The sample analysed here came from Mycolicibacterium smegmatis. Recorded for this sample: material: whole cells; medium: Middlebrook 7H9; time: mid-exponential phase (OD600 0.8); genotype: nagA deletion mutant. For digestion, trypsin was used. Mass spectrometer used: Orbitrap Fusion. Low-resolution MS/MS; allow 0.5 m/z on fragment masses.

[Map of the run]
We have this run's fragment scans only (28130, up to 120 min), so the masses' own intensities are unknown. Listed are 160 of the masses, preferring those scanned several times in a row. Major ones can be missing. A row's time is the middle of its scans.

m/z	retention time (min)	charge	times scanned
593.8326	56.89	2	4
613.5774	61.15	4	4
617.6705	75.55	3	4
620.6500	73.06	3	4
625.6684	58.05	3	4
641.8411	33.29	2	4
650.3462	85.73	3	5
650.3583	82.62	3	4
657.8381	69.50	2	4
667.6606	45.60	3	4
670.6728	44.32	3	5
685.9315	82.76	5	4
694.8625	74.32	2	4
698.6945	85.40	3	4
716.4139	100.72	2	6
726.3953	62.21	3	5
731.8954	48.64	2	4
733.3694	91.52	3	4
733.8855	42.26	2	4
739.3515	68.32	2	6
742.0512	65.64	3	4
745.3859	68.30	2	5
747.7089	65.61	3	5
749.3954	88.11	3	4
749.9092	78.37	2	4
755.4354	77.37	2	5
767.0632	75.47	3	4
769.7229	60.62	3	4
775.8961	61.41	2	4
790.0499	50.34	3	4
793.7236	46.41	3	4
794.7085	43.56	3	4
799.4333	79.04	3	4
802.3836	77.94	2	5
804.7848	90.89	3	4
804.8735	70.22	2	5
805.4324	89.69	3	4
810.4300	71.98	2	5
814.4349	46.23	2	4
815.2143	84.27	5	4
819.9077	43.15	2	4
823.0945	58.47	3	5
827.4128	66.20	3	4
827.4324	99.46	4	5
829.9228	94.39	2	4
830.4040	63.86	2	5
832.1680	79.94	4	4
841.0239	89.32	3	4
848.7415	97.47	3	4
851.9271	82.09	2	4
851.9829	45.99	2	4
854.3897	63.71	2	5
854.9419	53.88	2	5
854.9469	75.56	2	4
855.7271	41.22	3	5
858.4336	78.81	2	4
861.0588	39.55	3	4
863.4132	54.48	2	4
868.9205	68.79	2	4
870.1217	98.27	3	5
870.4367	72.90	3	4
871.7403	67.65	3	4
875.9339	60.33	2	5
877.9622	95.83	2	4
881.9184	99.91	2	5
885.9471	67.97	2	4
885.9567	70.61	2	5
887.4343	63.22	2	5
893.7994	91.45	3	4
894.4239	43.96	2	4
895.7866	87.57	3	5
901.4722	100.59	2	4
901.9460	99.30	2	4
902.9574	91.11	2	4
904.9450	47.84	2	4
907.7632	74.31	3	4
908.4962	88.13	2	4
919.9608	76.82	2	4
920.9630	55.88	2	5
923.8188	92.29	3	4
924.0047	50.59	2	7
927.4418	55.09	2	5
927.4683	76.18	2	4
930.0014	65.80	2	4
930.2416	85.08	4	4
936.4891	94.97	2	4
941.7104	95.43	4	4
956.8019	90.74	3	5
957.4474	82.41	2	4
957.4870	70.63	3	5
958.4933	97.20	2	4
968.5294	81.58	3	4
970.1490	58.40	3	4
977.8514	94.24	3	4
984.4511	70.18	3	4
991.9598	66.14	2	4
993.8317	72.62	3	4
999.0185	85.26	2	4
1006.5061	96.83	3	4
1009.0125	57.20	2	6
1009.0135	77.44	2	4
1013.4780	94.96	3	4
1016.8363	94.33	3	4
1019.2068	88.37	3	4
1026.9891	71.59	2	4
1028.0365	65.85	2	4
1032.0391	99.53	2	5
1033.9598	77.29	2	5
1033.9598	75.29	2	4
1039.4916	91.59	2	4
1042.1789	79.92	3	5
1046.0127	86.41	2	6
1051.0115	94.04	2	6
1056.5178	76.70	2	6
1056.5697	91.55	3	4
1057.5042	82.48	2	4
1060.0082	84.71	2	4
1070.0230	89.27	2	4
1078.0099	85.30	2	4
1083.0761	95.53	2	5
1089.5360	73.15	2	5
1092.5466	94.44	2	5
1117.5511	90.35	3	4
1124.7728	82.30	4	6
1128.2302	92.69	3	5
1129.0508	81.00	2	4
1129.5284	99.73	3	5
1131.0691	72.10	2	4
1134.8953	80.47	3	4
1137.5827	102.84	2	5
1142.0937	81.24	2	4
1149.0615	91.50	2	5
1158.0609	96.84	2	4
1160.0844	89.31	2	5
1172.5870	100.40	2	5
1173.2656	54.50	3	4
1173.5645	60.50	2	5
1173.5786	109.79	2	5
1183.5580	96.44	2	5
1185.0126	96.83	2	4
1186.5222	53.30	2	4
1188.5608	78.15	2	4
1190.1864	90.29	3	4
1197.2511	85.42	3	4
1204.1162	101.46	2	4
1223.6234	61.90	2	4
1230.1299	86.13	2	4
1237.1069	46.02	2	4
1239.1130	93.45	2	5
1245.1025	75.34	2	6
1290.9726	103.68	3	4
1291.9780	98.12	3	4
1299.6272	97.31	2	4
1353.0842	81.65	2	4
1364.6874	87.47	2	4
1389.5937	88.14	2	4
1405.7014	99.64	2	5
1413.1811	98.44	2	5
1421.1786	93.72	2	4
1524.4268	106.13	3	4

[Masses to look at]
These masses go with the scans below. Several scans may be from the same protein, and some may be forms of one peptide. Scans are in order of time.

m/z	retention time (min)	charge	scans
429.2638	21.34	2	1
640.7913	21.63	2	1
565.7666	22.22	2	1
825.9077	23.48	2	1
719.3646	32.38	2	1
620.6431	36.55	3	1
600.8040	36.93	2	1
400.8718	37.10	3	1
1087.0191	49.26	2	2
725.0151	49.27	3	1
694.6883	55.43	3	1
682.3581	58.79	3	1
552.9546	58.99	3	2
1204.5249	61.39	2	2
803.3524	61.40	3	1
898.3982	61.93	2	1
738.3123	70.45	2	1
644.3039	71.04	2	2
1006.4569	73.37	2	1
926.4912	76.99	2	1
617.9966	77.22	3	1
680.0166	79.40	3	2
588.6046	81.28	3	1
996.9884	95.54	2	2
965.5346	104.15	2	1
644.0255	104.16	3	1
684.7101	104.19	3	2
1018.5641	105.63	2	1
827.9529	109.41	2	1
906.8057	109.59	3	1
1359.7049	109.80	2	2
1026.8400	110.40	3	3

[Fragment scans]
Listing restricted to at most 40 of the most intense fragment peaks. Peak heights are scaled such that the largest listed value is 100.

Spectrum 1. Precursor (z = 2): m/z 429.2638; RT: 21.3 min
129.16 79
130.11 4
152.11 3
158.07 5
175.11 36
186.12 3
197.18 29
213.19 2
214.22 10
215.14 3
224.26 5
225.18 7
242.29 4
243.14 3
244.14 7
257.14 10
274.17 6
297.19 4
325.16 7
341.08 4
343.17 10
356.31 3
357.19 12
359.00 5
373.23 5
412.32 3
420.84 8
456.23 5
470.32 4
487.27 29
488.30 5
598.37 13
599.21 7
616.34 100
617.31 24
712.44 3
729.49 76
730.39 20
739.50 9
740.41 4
Candidate: KIENVVR
Estimated confidence: secure, 99%
From: Proline--tRNA ligase (proS, A0QVM0)
Peaks accounted for: y1 = 175.11, y2 = 274.17, y3 = 373.23, y4 = 487.27, y4^2+ = 244.14, y5 = 616.34, y6 = 729.49, b2 = 242.29, y1-NH3 = 158.07, y2-NH3 = 257.14, y4-NH3 = 470.32, y5-H2O = 598.37, y6-NH3 = 712.44, b2-H2O = 224.26, b2-NH3 = 225.18, a2 = 214.22, a3 = 343.17, y4 13C = 488.30, y5 13C = 617.31, y6 13C = 730.39

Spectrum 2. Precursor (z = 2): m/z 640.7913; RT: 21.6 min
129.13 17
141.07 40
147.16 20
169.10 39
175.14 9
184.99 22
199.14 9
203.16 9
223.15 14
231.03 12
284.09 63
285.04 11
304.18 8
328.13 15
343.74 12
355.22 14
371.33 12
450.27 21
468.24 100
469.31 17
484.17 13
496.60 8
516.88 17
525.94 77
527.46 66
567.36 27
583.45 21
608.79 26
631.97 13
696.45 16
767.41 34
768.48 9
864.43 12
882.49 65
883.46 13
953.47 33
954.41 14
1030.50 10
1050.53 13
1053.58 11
Candidate: DDPADAEVPSHK
Estimated confidence: secure, 99%
From: Proline--tRNA ligase (proS, A0QVM0)
Peaks accounted for: y1 = 147.16, y2 = 284.09, y3 = 371.33, y4 = 468.24, y5 = 567.36, y6 = 696.45, y7 = 767.41, y8 = 882.49, y9 = 953.47, y10 = 1050.53, y10^2+ = 525.94, y11^2+ = 583.45, b2 = 231.03, b3 = 328.13, y1-H2O = 129.13, y4-H2O = 450.27, y8-H2O = 864.43, y10-H2O^2+ = 516.88, a2 = 203.16, parent-H2O^2+ = 631.97, y4 13C = 469.31, y7 13C = 768.48, y8 13C = 883.46, y9 13C = 954.41

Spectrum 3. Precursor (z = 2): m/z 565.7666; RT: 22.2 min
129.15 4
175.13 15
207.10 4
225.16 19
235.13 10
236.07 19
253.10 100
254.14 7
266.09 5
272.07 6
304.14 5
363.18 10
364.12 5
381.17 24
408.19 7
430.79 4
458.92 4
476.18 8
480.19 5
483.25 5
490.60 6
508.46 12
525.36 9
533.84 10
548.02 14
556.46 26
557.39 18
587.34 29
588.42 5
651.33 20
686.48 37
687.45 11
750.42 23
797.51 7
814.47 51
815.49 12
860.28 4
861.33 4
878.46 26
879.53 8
Candidate: DHQVSLM(ox)ER
Estimated confidence: secure, 99%
From: Polyphosphate kinase (ppk, A0QUZ3)
Peaks accounted for: y1 = 175.13, y2 = 304.14, y5 = 651.33, y6 = 750.42, y7 = 878.46, y8^2+ = 508.46, b2 = 253.10, b3 = 381.17, b4 = 480.19, y7-NH3 = 861.33, y7-H2O^2+ = 430.79, b2-H2O = 235.13, b2-NH3 = 236.07, b3-H2O = 363.18, a2 = 225.16, y7 13C = 879.53

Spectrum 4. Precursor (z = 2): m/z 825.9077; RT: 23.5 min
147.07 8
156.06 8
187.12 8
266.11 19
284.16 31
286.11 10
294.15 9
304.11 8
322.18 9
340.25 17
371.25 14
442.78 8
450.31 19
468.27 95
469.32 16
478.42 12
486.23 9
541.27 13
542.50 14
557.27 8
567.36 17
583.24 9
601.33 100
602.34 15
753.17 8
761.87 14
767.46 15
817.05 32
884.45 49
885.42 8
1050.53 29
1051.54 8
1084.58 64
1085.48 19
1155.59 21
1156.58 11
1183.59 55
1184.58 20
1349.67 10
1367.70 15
Against scan 2, the neutral mass is about 370.23 Da heavier. Shared peaks include scan 2's y1, y2, y4, y5, y7 and y10. Shifted by that mass: scan 2's b2 to 601.33 (b5 here).
Candidate: TLRDDPADAEVPSHK
Estimated confidence: secure, 99%
From: Proline--tRNA ligase (proS, A0QVM0)
Peaks accounted for: y1 = 147.07, y2 = 284.16, y4 = 468.27, y5 = 567.36, y7 = 767.46, y10 = 1050.53, b4 = 486.23, b5 = 601.33, b8 = 884.45, b8^2+ = 442.78, b9^2+ = 478.42, b10 = 1084.58, b11 = 1183.59, b13 = 1367.70, b14^2+ = 753.17, y2-H2O = 266.11, y4-H2O = 450.31, b13-H2O = 1349.67, a2 = 187.12, a11 = 1155.59, y3 or b3 = 371.25, b5-H2O or y11^2+ = 583.24, parent-H2O^2+ = 817.05, b5 13C = 602.34, b8 13C = 885.42, y10 13C = 1051.54, b10 13C = 1085.48, b11 13C = 1184.58

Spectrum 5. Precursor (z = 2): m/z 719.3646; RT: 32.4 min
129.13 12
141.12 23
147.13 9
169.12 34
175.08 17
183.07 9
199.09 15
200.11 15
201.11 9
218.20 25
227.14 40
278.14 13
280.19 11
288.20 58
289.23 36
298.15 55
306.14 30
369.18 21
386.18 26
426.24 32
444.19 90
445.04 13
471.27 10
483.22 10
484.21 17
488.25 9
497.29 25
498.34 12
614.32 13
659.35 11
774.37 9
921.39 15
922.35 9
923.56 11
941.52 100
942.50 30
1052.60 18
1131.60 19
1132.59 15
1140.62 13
Candidate: APEAQPTEGLPEAK
Estimated confidence: secure, 99%
From: Proline--tRNA ligase (proS, A0QVM0)
Peaks accounted for: y1 = 147.13, y2 = 218.20, y4 = 444.19, y6 = 614.32, y9 = 941.52, y9^2+ = 471.27, y11 = 1140.62, b2 = 169.12, b3 = 298.15, b4 = 369.18, b5 = 497.29, y1-H2O = 129.13, y4-H2O = 426.24, y9-H2O = 923.56, y10-NH3 = 1052.60, b3-H2O = 280.19, a2 = 141.12, y4 13C = 445.04, y9 13C = 942.50

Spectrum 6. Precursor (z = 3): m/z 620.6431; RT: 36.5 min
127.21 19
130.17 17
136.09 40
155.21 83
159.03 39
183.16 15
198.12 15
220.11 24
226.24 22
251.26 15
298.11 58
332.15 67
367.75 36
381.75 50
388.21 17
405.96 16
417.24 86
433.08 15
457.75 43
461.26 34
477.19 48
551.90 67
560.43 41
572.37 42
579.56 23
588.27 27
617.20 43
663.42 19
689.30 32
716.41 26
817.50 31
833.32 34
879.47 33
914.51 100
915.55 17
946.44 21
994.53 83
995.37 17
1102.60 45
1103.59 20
Candidate: HDSHWVALPQEGQTVR
Estimated confidence: secure, 99%
From: Polyphosphate kinase (ppk, A0QUZ3)
Peaks accounted for: y5 = 560.43, y6 = 689.30, y7 = 817.50, y8 = 914.51, y8^2+ = 457.75, b2^2+ = 127.21, b4 = 477.19, b5 = 663.42, b5^2+ = 332.15, b6^2+ = 381.75, b7 = 833.32, b7^2+ = 417.24, b8 = 946.44, W immonium = 159.03, y8 13C = 915.55

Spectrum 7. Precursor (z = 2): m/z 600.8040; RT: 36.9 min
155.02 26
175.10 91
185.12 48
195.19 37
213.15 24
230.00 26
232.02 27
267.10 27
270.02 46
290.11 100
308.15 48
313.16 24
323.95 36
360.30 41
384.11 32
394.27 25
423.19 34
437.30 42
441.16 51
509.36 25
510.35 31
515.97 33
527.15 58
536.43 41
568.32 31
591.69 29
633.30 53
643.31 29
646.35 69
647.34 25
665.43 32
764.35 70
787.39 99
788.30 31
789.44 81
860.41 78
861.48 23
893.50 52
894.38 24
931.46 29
Candidate: LGHEVLFDDR
Estimated confidence: secure, 99%
From: Proline--tRNA ligase (proS, A0QVM0)
Peaks accounted for: y1 = 175.10, y2 = 290.11, y5 = 665.43, y6 = 764.35, y7 = 893.50, y8^2+ = 515.97, b3 = 308.15, b4 = 437.30, b5 = 536.43, parent-H2O^2+ = 591.69, y7 13C = 894.38

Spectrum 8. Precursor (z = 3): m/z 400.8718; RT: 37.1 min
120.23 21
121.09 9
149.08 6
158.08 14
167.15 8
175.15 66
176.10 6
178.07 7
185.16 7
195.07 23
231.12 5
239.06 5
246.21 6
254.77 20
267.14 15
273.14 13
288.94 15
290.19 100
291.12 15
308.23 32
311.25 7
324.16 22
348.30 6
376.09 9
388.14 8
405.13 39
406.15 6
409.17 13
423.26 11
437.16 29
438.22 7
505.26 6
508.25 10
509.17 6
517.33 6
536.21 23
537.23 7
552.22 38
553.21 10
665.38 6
Same neutral mass as scan 7, at another charge and at about the same time. Recurring here: that scan's b3, b4, b5, y1, y2 and y5.
Candidate: LGHEVLFDDR
Estimated confidence: secure, 99%
From: Proline--tRNA ligase (proS, A0QVM0)
Peaks accounted for: y1 = 175.15, y2 = 290.19, y3 = 405.13, y4 = 552.22, y5 = 665.38, b3 = 308.23, b4 = 437.16, b5 = 536.21, y1-NH3 = 158.08, y2-NH3 = 273.14, y3-NH3 = 388.14, y5-H2O^2+ = 324.16, a4 = 409.17, y3 13C = 406.15, b5 13C = 537.23, y4 13C = 553.21

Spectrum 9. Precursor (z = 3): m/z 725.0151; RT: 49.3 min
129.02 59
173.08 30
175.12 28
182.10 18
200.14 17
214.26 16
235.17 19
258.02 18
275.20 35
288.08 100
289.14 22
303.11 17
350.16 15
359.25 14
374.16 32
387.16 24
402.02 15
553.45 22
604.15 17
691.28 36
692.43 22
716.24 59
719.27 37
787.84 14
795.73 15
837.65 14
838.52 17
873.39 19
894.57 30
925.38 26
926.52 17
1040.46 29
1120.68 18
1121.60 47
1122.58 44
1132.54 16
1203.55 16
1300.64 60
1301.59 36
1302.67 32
Candidate: DGDVLVHHPYDSFSTTVQR
Estimated confidence: secure, 99%
From: Polyphosphate kinase (ppk, A0QUZ3)
Peaks accounted for: y1 = 175.12, y2 = 303.11, y6 = 691.28, y7 = 838.52, y8 = 925.38, y9 = 1040.46, y10 = 1203.55, y11 = 1300.64, y13^2+ = 787.84, y14^2+ = 837.65, b2 = 173.08, b3 = 288.08, b4 = 387.16, b8 = 873.39, a4 = 359.25, y8 13C = 926.52, y11 13C = 1301.59

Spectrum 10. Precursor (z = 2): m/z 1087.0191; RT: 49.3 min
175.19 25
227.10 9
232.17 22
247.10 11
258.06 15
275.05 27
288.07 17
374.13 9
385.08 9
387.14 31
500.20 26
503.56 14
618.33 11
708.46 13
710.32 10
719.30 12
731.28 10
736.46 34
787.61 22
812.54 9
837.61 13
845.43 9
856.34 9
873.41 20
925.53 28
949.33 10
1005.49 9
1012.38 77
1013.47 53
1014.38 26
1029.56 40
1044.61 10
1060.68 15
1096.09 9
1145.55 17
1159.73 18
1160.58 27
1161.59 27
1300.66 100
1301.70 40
The same neutral mass as scan 9, in a different charge state and at about the same time. The peaks in common include scan 9's b3, b4, b8, y1, y8, y11 and y14^2+.
Candidate: DGDVLVHHPYDSFSTTVQR
Estimated confidence: secure, 99%
From: Polyphosphate kinase (ppk, A0QUZ3)
Peaks accounted for: y1 = 175.19, y8 = 925.53, y11 = 1300.66, y14^2+ = 837.61, y18^2+ = 1029.56, b3 = 288.07, b4 = 387.14, b5 = 500.20, b7 = 736.46, b8 = 873.41, a7 = 708.46, a8 = 845.43, y12^2+ or b7-NH3 = 719.30, y11 13C = 1301.70

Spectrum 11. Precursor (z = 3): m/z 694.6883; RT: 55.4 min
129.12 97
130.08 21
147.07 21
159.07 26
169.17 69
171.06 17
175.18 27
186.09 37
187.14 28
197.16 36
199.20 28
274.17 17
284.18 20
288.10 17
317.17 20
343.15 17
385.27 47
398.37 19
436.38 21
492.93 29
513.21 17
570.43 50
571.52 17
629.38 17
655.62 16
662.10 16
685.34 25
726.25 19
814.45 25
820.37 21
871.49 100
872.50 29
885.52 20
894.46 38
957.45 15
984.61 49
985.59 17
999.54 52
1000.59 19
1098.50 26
Candidate: KYTDAFSADVLGEDGKPLR
Estimated confidence: secure, 99%
From: Proline--tRNA ligase (proS, A0QVM0)
Peaks accounted for: y1 = 175.18, y2 = 288.10, y3 = 385.27, y5 = 570.43, y6 = 685.34, y6^2+ = 343.15, y7 = 814.45, y8 = 871.49, y8^2+ = 436.38, y9 = 984.61, y9^2+ = 492.93, b2^2+ = 147.07, b3^2+ = 197.16, b6 = 726.25, b9 = 999.54, b10 = 1098.50, b2-H2O = 274.17, y5 13C = 571.52, y8 13C = 872.50, y9 13C = 985.59, b9 13C = 1000.59

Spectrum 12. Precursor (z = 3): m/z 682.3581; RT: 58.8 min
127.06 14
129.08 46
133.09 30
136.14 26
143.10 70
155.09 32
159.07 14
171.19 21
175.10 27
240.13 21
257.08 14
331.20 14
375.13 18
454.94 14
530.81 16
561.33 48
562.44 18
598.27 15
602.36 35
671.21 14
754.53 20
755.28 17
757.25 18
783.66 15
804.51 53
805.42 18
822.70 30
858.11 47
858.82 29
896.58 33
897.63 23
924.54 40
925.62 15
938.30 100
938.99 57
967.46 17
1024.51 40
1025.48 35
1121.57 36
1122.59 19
Candidate: GIC(cam)ALRPGVPGYSDNITVR
Estimated confidence: secure, 99%
From: Polyphosphate kinase (ppk, A0QUZ3)
Peaks accounted for: y1 = 175.10, y3 = 375.13, y5 = 602.36, y7 = 804.51, y8 = 967.46, y9 = 1024.51, y10 = 1121.57, y10^2+ = 561.33, y15^2+ = 822.70, y16^2+ = 858.11, y17^2+ = 938.30, b2 = 171.19, b3 = 331.20, b9 = 924.54, y2-NH3 = 257.08, b11-H2O^2+ = 530.81, a2 = 143.10, Y immonium = 136.14, y7 13C = 805.42, b9 13C = 925.62, y10 13C = 1122.59

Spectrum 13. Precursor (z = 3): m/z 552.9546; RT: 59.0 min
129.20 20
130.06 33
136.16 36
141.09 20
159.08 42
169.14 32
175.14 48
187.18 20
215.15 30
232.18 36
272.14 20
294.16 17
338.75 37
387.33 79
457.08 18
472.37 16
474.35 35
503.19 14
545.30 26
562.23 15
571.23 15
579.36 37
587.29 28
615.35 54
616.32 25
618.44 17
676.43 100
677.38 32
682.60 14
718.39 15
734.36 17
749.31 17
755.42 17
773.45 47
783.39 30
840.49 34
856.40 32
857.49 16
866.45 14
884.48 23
Candidate: DRPFVPATPPAFGER
Estimated confidence: secure, 99%
From: Polyphosphate kinase (ppk, A0QUZ3)
Peaks accounted for: y1 = 175.14, y5 = 579.36, y6 = 676.43, y6^2+ = 338.75, y7 = 773.45, y7^2+ = 387.33, y11^2+ = 571.23, b2 = 272.14, b5 = 615.35, b7 = 783.39, b8 = 884.48, b8-H2O = 866.45, y5-NH3 or y11-H2O^2+ = 562.23, y7-H2O or a7 = 755.42, b5 13C = 616.32

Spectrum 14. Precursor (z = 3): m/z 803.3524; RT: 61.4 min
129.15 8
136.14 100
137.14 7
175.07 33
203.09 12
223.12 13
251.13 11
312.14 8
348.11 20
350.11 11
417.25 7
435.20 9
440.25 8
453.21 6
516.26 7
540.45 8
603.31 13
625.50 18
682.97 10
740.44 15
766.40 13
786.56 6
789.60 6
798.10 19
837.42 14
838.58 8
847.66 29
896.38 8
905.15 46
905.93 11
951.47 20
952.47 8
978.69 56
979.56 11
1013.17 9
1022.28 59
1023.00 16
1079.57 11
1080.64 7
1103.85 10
Candidate: DSYSFDVDDDGLKNAYYQHR
Estimated confidence: secure, 99%
From: Proline--tRNA ligase (proS, A0QVM0)
Peaks accounted for: y2 = 312.14, y3 = 440.25, y4 = 603.31, y5 = 766.40, y6 = 837.42, y7 = 951.47, y8 = 1079.57, y8^2+ = 540.45, y10^2+ = 625.50, y10^3+ = 417.25, y11^2+ = 682.97, y12^2+ = 740.44, y13^2+ = 798.10, y14^2+ = 847.66, y15^2+ = 905.15, y16^2+ = 978.69, y17^2+ = 1022.28, y18^2+ = 1103.85, b2 = 203.09, b4 = 453.21, b14^2+ = 786.56, y17-H2O^2+ = 1013.17, b3-H2O = 348.11, b4-H2O = 435.20, y1 or a2 = 175.07, y15-NH3^2+ or y15-H2O^2+ = 896.38, Y immonium = 136.14, y6 13C = 838.58, y7 13C = 952.47, y8 13C = 1080.64

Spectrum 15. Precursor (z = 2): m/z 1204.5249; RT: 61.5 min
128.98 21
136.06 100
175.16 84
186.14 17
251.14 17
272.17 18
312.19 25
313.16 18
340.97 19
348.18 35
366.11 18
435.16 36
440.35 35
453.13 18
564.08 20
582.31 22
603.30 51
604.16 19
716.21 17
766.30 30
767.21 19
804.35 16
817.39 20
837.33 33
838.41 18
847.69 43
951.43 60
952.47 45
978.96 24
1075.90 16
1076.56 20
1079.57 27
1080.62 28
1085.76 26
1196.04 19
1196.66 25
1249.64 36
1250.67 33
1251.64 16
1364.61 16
The same neutral mass as scan 14, in a different charge state and at about the same time. Recurring here: that scan's y2, y3, y4, y5, y6, y7, y8 and y14^2+.
Candidate: DSYSFDVDDDGLKNAYYQHR
Estimated confidence: secure, 99%
From: Proline--tRNA ligase (proS, A0QVM0)
Peaks accounted for: y1 = 175.16, y2 = 312.19, y3 = 440.35, y4 = 603.30, y5 = 766.30, y6 = 837.33, y7 = 951.43, y8 = 1079.57, y10 = 1249.64, y11 = 1364.61, y14^2+ = 847.69, b3 = 366.11, b4 = 453.13, b3-H2O = 348.18, b4-H2O = 435.16, b5-H2O = 582.31, Y immonium = 136.06, y4 13C = 604.16, y6 13C = 838.41, y7 13C = 952.47, y10 13C = 1250.67

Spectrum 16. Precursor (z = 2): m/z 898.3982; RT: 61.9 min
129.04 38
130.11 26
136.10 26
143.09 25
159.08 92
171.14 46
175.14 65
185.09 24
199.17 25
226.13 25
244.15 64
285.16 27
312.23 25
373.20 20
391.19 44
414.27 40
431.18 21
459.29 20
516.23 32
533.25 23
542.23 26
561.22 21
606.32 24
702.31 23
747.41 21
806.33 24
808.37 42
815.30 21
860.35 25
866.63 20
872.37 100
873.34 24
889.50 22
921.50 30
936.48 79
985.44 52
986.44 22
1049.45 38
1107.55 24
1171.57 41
Candidate: GINEFWIGSADM(ox)M(ox)HR
Estimated confidence: secure, 99%
From: Polyphosphate kinase (ppk, A0QUZ3)
Peaks accounted for: y1 = 175.14, y2 = 312.23, y3 = 459.29, y4 = 606.32, y8 = 936.48, y9 = 1049.45, b2 = 171.14, b3 = 285.16, b4 = 414.27, b5 = 561.22, b6 = 747.41, b7 = 860.35, y7-H2O^2+ = 431.18, a2 = 143.09, a5 = 533.25, W immonium = 159.08

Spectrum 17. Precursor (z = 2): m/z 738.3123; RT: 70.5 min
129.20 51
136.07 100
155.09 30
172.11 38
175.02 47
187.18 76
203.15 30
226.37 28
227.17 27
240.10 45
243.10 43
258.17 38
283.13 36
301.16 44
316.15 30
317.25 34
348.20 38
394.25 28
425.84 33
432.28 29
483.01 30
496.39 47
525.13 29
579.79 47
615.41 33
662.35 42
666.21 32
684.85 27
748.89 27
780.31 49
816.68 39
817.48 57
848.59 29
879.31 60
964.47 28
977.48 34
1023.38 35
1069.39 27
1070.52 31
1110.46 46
Candidate: DSYSFDVDDDGLK
Estimated confidence: secure, 99%
From: Proline--tRNA ligase (proS, A0QVM0)
Peaks accounted for: y3 = 317.25, y4 = 432.28, y6 = 662.35, y9 = 1023.38, y10 = 1110.46, b2 = 203.15, b3-H2O = 348.20, a2 = 175.02, Y immonium = 136.07

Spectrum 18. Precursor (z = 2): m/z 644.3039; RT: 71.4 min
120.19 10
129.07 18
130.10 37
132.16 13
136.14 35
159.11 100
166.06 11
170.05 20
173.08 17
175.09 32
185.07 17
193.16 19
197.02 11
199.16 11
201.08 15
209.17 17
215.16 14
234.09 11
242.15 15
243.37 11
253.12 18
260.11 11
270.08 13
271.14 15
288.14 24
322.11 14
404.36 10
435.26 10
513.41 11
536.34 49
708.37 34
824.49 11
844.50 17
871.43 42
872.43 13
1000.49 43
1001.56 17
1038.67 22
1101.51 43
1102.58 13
Candidate: WTEYGDTLFR
Estimated confidence: secure, 99%
From: Proline--tRNA ligase (proS, A0QVM0)
Peaks accounted for: y1 = 175.09, y2 = 322.11, y3 = 435.26, y4 = 536.34, y6 = 708.37, y7 = 871.43, y8 = 1000.49, y9 = 1101.51, b2 = 288.14, b2-H2O = 270.08, b2-NH3 = 271.14, a2 = 260.11, F immonium = 120.19, Y immonium = 136.14, y7 13C = 872.43, y8 13C = 1001.56, y9 13C = 1102.58

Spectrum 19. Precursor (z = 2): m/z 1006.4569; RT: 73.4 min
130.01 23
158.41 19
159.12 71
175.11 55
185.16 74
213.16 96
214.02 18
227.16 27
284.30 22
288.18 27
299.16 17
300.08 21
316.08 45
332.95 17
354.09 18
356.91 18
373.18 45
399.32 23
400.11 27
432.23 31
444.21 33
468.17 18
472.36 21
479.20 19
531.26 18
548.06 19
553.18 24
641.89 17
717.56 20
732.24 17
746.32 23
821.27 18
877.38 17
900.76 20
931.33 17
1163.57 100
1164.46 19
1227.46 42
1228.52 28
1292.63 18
Candidate: VIADWAEPDATM(ox)TGFSER
Estimated confidence: probable, 90%
From: Acylphosphatase (acyP, A0QV24)
Peaks accounted for: y1 = 175.11, y11 = 1227.46, y16^2+ = 900.76, b2 = 213.16, b3 = 284.30, b4 = 399.32, y3-H2O = 373.18, a2 = 185.16, W immonium = 159.12, y11 13C = 1228.52

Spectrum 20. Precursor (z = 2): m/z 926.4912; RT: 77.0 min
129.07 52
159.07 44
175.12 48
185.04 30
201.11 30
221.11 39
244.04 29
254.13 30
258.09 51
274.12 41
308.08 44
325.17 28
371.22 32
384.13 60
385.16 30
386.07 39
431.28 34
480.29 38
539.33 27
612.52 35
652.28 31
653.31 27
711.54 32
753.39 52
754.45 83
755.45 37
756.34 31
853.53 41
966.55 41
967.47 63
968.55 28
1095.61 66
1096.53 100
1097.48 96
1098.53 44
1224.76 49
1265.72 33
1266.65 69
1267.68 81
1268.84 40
Candidate: WPSSVAPFDVHVVVANK
Estimated confidence: favoured, 70%
Close rivals: none of these (outside chance, 30%)
From: Proline--tRNA ligase (proS, A0QVM0), if the peptide is right
Peaks accounted for: y4 = 431.28, y11 = 1224.76, b3 = 371.22, b13^2+ = 711.54, y1-H2O = 129.07, y2-NH3 = 244.04, b5-H2O = 539.33

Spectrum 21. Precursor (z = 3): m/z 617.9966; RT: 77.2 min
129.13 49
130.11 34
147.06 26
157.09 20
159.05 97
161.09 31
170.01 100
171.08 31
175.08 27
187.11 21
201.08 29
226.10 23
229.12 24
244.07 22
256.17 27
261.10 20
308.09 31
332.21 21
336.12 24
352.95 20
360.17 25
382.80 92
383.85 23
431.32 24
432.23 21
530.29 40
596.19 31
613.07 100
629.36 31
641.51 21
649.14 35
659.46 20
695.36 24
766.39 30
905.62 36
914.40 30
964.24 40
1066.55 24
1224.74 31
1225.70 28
Candidate: WPSSVAPFDVHVVVANK
Estimated confidence: secure, 99%
From: Proline--tRNA ligase (proS, A0QVM0)
Peaks accounted for: y1 = 147.06, y2 = 261.10, y3 = 332.21, y4 = 431.32, y5 = 530.29, y6 = 629.36, y7 = 766.39, y11 = 1224.74, y11^2+ = 613.07, y1-H2O = 129.13, y2-NH3 = 244.07, a2 = 256.17, W immonium = 159.05, y11 13C = 1225.70

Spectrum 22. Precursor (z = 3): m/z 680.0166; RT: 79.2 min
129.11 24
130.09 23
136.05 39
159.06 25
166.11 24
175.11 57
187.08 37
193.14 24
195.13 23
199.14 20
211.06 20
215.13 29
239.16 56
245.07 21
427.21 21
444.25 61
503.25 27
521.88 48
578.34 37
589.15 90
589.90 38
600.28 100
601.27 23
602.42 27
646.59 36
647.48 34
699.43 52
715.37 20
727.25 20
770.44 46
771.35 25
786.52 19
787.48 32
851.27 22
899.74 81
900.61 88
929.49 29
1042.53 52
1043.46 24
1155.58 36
Candidate: TREPGGEWELLAVGVPGDR
Estimated confidence: secure, 99%
From: Proline--tRNA ligase (proS, A0QVM0)
Peaks accounted for: y1 = 175.11, y4 = 444.25, y6 = 600.28, y7 = 699.43, y8 = 770.44, y18^3+ = 646.59, b7 = 727.25, b9 = 1042.53, b9^2+ = 521.88, b10 = 1155.58, b10^2+ = 578.34, y4-NH3 = 427.21, W immonium = 159.06, y6 13C = 601.27, y8 13C = 771.35, b9 13C = 1043.46

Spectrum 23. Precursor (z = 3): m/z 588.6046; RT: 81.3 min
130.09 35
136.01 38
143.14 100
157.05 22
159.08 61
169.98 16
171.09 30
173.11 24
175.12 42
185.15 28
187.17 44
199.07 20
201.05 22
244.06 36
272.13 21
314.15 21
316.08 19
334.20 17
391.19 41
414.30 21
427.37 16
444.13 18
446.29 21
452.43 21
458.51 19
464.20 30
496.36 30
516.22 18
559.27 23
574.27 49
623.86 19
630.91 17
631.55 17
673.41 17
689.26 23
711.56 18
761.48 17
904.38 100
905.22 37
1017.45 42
Compared with scan 16, the neutral mass is about 31.99 Da lighter. The peaks in common include scan 16's b2, b4 and y1. Moved by the same mass: scan 16's y4 to 574.27, y8 to 904.38, y9 to 1017.45.
Candidate: GINEFWIGSADMMHR
Estimated confidence: secure, 99%
From: Polyphosphate kinase (ppk, A0QUZ3)
Peaks accounted for: y1 = 175.12, y4 = 574.27, y5 = 689.26, y8 = 904.38, y9 = 1017.45, b2 = 171.09, b4 = 414.30, a2 = 143.14, y1-H2O or y2^2+ = 157.05, W immonium = 159.08, y8 13C = 905.22

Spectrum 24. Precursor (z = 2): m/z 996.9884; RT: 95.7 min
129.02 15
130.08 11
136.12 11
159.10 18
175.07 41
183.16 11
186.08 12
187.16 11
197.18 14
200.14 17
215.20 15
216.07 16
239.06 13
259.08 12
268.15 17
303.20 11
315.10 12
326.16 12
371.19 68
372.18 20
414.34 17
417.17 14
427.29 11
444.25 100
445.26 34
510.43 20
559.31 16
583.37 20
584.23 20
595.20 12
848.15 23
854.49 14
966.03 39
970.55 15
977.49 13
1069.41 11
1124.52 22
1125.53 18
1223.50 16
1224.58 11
Candidate: LTAQLNEVFESAMDPATR
Estimated confidence: secure, 99%
From: Polyphosphate kinase (ppk, A0QUZ3)
Peaks accounted for: y1 = 175.07, y4 = 444.25, y5 = 559.31, y8 = 848.15, y9 = 977.49, y10 = 1124.52, y11 = 1223.50, y15^2+ = 854.49, b2 = 215.20, b4 = 414.34, y2-NH3 = 259.08, y4-NH3 = 427.29, b2-H2O = 197.18, b3-H2O = 268.15, b5-NH3 = 510.43, y4 13C = 445.26, y10 13C = 1125.53, y11 13C = 1224.58

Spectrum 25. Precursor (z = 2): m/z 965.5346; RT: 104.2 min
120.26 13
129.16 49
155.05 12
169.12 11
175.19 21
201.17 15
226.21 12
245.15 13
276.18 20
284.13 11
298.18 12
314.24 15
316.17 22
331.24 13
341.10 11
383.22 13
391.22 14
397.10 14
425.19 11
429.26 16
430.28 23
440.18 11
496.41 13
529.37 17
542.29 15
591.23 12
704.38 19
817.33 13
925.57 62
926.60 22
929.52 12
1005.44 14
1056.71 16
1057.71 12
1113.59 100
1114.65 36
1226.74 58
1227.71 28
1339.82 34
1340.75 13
Candidate: FKDAELLGMPWIVVVGR
Estimated confidence: secure, 99%
From: Proline--tRNA ligase (proS, A0QVM0)
Peaks accounted for: y1 = 175.19, y3 = 331.24, y4 = 430.28, y5 = 529.37, y8 = 925.57, y9 = 1056.71, y10 = 1113.59, y11 = 1226.74, y12 = 1339.82, b2 = 276.18, b3 = 391.22, b5 = 591.23, b6 = 704.38, b7 = 817.33, b9 = 1005.44, y3-NH3 = 314.24, y8 13C = 926.60, y9 13C = 1057.71, y10 13C = 1114.65, y11 13C = 1227.71, y12 13C = 1340.75

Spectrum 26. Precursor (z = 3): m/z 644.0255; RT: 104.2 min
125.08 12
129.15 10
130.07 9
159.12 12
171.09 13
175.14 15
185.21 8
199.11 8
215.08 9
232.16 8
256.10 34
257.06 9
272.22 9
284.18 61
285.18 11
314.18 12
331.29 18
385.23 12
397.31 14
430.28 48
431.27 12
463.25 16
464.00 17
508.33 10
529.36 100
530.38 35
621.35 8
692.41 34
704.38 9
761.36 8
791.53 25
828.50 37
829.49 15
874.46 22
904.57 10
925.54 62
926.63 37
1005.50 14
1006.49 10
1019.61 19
The same neutral mass as scan 25, in a different charge state and at about the same time. Shared peaks include scan 25's b6, b9, y1, y3, y4, y5 and y8.
Candidate: FKDAELLGMPWIVVVGR
Estimated confidence: secure, 99%
From: Proline--tRNA ligase (proS, A0QVM0)
Peaks accounted for: y1 = 175.14, y2 = 232.16, y3 = 331.29, y4 = 430.28, y5 = 529.36, y7 = 828.50, y8 = 925.54, y8^2+ = 463.25, b6 = 704.38, b8 = 874.46, b9 = 1005.50, y2-NH3 = 215.08, y3-NH3 = 314.18, b12-H2O^2+ = 692.41, b14-H2O^2+ = 791.53, W immonium = 159.12, y4 13C = 431.27, y5 13C = 530.38, y7 13C = 829.49, y8 13C = 926.63, b9 13C = 1006.49

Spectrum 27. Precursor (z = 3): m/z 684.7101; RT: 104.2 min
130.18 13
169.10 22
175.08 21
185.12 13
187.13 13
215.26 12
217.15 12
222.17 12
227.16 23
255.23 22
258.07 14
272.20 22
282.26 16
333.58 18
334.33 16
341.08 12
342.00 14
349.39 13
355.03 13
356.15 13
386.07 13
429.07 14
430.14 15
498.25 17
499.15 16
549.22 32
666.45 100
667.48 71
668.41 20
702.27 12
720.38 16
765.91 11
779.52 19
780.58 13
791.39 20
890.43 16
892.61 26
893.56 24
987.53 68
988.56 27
Candidate: SEM(ox)NAIGAQEILLPALLPR
Estimated confidence: secure, 99%
From: Proline--tRNA ligase (proS, A0QVM0)
Peaks accounted for: y1 = 175.08, y2 = 272.20, y4 = 498.25, y6 = 666.45, y7 = 779.52, y8 = 892.61, b2 = 217.15, b5 = 549.22, b7-NH3 = 702.27

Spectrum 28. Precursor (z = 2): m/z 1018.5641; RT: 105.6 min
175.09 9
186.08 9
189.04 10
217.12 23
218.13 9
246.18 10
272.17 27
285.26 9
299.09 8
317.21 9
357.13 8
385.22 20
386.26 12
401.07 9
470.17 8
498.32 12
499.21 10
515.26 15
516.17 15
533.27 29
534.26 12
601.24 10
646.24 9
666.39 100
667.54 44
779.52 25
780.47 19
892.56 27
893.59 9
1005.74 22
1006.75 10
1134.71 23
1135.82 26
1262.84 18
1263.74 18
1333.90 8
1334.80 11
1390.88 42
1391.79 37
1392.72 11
Compared with scan 27, this peptide measures about 15.99 Da lighter. The peaks in common include that scan's b2, y1, y2, y4, y6, y7 and y8. Moved by the same mass: scan 27's b5 to 533.27.
Candidate: SEMNAIGAQEILLPALLPR
Estimated confidence: secure, 99%
From: Proline--tRNA ligase (proS, A0QVM0)
Peaks accounted for: y1 = 175.09, y2 = 272.17, y3 = 385.22, y4 = 498.32, y6 = 666.39, y7 = 779.52, y8 = 892.56, y9 = 1005.74, y10 = 1134.71, y11 = 1262.84, y12 = 1333.90, y13 = 1390.88, b2 = 217.12, b5 = 533.27, b6 = 646.24, b5-H2O = 515.26, b5-NH3 = 516.17, a2 = 189.04, b5 13C = 534.26, y6 13C = 667.54, y8 13C = 893.59, y9 13C = 1006.75, y11 13C = 1263.74, y13 13C = 1391.79

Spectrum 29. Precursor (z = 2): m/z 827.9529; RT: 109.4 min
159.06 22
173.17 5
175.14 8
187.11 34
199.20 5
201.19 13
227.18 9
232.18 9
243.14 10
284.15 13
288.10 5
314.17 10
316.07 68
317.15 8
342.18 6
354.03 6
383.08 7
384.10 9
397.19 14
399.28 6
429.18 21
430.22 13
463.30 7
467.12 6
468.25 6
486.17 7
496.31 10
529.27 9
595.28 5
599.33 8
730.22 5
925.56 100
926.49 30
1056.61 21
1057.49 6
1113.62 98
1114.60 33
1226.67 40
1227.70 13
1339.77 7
Against scan 25, the neutral mass is about 275.16 Da lighter. Recurring here: that scan's y1, y4, y5, y8, y9, y10, y11 and y12. Moved by the same mass: that scan's b5 to 316.07 (b3 here), b6 to 429.18 (b4 here), b9 to 730.22 (b7 here).
Candidate: DAELLGMPWIVVVGR
Estimated confidence: secure, 99%
From: Proline--tRNA ligase (proS, A0QVM0)
Peaks accounted for: y1 = 175.14, y2 = 232.18, y4 = 430.22, y5 = 529.27, y8 = 925.56, y8^2+ = 463.30, y9 = 1056.61, y10 = 1113.62, y11 = 1226.67, y12 = 1339.77, b2 = 187.11, b3 = 316.07, b4 = 429.18, b6 = 599.33, b7 = 730.22, y3-NH3 = 314.17, a3 = 288.10, y8 13C = 926.49, y9 13C = 1057.49, y10 13C = 1114.60, y11 13C = 1227.70

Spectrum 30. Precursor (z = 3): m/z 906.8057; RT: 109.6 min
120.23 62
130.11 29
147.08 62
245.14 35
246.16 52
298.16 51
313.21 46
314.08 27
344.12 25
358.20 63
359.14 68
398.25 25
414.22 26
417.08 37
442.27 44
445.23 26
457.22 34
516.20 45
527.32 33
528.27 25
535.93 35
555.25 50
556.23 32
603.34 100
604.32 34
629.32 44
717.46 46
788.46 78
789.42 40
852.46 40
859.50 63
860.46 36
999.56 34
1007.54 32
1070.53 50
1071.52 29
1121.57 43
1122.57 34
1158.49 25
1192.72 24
Candidate: LGAALEPAEFALLDDADFAANPFLVK
Estimated confidence: secure, 99%
From: Proline--tRNA ligase (proS, A0QVM0)
Peaks accounted for: y1 = 147.08, y2 = 246.16, y3 = 359.14, y5 = 603.34, y6 = 717.46, y7 = 788.46, y8 = 859.50, y10 = 1121.57, y11 = 1192.72, b4 = 313.21, b6 = 555.25, b9 = 852.46, b10 = 999.56, b11 = 1070.53, y1-NH3 = 130.11, a5 = 398.25, F immonium = 120.23, y5 13C = 604.32, y7 13C = 789.42, b11 13C = 1071.52, y10 13C = 1122.57

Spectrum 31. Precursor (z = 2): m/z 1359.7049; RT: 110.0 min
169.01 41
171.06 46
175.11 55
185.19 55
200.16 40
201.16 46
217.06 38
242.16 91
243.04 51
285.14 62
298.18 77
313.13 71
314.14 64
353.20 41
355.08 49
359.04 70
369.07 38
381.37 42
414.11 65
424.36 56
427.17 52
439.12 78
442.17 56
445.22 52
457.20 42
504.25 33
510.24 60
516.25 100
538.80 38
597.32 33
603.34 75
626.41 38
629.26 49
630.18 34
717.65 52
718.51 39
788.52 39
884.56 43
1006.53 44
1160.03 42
Same neutral mass as scan 30, at another charge and at about the same time. Recurring here: scan 30's b4, y5 and y7.
Candidate: LGAALEPAEFALLDDADFAANPFLVK
Estimated confidence: probable, 90%
From: Proline--tRNA ligase (proS, A0QVM0)
Peaks accounted for: y5 = 603.34, y7 = 788.52, y9 = 1006.53, b2 = 171.06, b3 = 242.16, b4 = 313.13

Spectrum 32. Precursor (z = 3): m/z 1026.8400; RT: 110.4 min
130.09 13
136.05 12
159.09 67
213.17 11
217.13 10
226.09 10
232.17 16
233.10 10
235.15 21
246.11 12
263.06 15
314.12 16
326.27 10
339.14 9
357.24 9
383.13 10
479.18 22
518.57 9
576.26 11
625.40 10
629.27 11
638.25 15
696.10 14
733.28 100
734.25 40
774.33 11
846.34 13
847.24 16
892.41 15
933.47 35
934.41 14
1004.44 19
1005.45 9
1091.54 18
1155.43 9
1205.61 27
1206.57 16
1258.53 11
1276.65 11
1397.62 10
Candidate: VYDTPDTPTIATLVEWANSASLPQFEGR
Estimated confidence: probable, 90%
From: Proline--tRNA ligase (proS, A0QVM0)
Peaks accounted for: y2 = 232.17, y6 = 733.28, y7 = 846.34, y8 = 933.47, y9 = 1004.44, y10 = 1091.54, y11 = 1205.61, y12 = 1276.65, b2 = 263.06, b4 = 479.18, b5 = 576.26, b12^2+ = 638.25, b7-H2O = 774.33, a2 = 235.15, y12-H2O or b12-NH3 = 1258.53, Y immonium = 136.05, W immonium = 159.09, y6 13C = 734.25, y8 13C = 934.41, y9 13C = 1005.45, y11 13C = 1206.57

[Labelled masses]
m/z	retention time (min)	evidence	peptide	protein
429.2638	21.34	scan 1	KIENVVR	proS
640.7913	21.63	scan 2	DDPADAEVPSHK	proS
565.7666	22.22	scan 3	DHQVSLM(ox)ER	ppk
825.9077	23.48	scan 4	TLRDDPADAEVPSHK	proS
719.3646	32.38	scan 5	APEAQPTEGLPEAK	proS
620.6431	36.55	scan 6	HDSHWVALPQEGQTVR	ppk
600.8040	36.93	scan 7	LGHEVLFDDR	proS
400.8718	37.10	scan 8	LGHEVLFDDR	proS
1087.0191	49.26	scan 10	DGDVLVHHPYDSFSTTVQR	ppk
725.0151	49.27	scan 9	DGDVLVHHPYDSFSTTVQR	ppk
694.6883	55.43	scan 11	KYTDAFSADVLGEDGKPLR	proS
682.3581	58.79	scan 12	GIC(cam)ALRPGVPGYSDNITVR	ppk
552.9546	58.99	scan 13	DRPFVPATPPAFGER	ppk
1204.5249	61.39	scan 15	DSYSFDVDDDGLKNAYYQHR	proS
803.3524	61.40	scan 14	DSYSFDVDDDGLKNAYYQHR	proS
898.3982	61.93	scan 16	GINEFWIGSADM(ox)M(ox)HR	ppk
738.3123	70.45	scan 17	DSYSFDVDDDGLK	proS
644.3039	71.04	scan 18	WTEYGDTLFR	proS
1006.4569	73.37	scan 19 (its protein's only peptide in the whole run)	VIADWAEPDATM(ox)TGFSER	acyP (rests on one peptide)
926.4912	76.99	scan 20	WPSSVAPFDVHVVVANK (uncertain)	proS, if the peptide is right
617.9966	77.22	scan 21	WPSSVAPFDVHVVVANK	proS
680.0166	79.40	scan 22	TREPGGEWELLAVGVPGDR	proS
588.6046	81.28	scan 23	GINEFWIGSADMMHR	ppk
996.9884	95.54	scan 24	LTAQLNEVFESAMDPATR	ppk
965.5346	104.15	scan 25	FKDAELLGMPWIVVVGR	proS
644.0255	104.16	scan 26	FKDAELLGMPWIVVVGR	proS
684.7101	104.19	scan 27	SEM(ox)NAIGAQEILLPALLPR	proS
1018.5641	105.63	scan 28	SEMNAIGAQEILLPALLPR	proS
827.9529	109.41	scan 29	DAELLGMPWIVVVGR	proS
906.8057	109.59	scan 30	LGAALEPAEFALLDDADFAANPFLVK	proS
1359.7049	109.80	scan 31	LGAALEPAEFALLDDADFAANPFLVK	proS
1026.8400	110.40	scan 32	VYDTPDTPTIATLVEWANSASLPQFEGR	proS

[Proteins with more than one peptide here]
- Scans 1, 2, 4, 5, 7, 8, 11, 14, 15, 17, 18, 21, 22, 25, 26, 27, 28, 29, 30, 31 and 32: 16 peptides of Proline--tRNA ligase (proS, A0QVM0). These scans cover residues 12-26, 54-79, 88-97, 161-180, 242-283, 298-316, 323-348, 436-454, 483-499, 517-526 and 534-550 of its 585 residues. Scan 20 may belong here too.
- Scans 3, 6, 9, 10, 12, 13, 16, 23 and 24: 7 peptides of Polyphosphate kinase (ppk, A0QUZ3). These scans cover residues 365-379, 391-409, 619-637, 654-668, 685-702 and 708-732 of its 736 residues.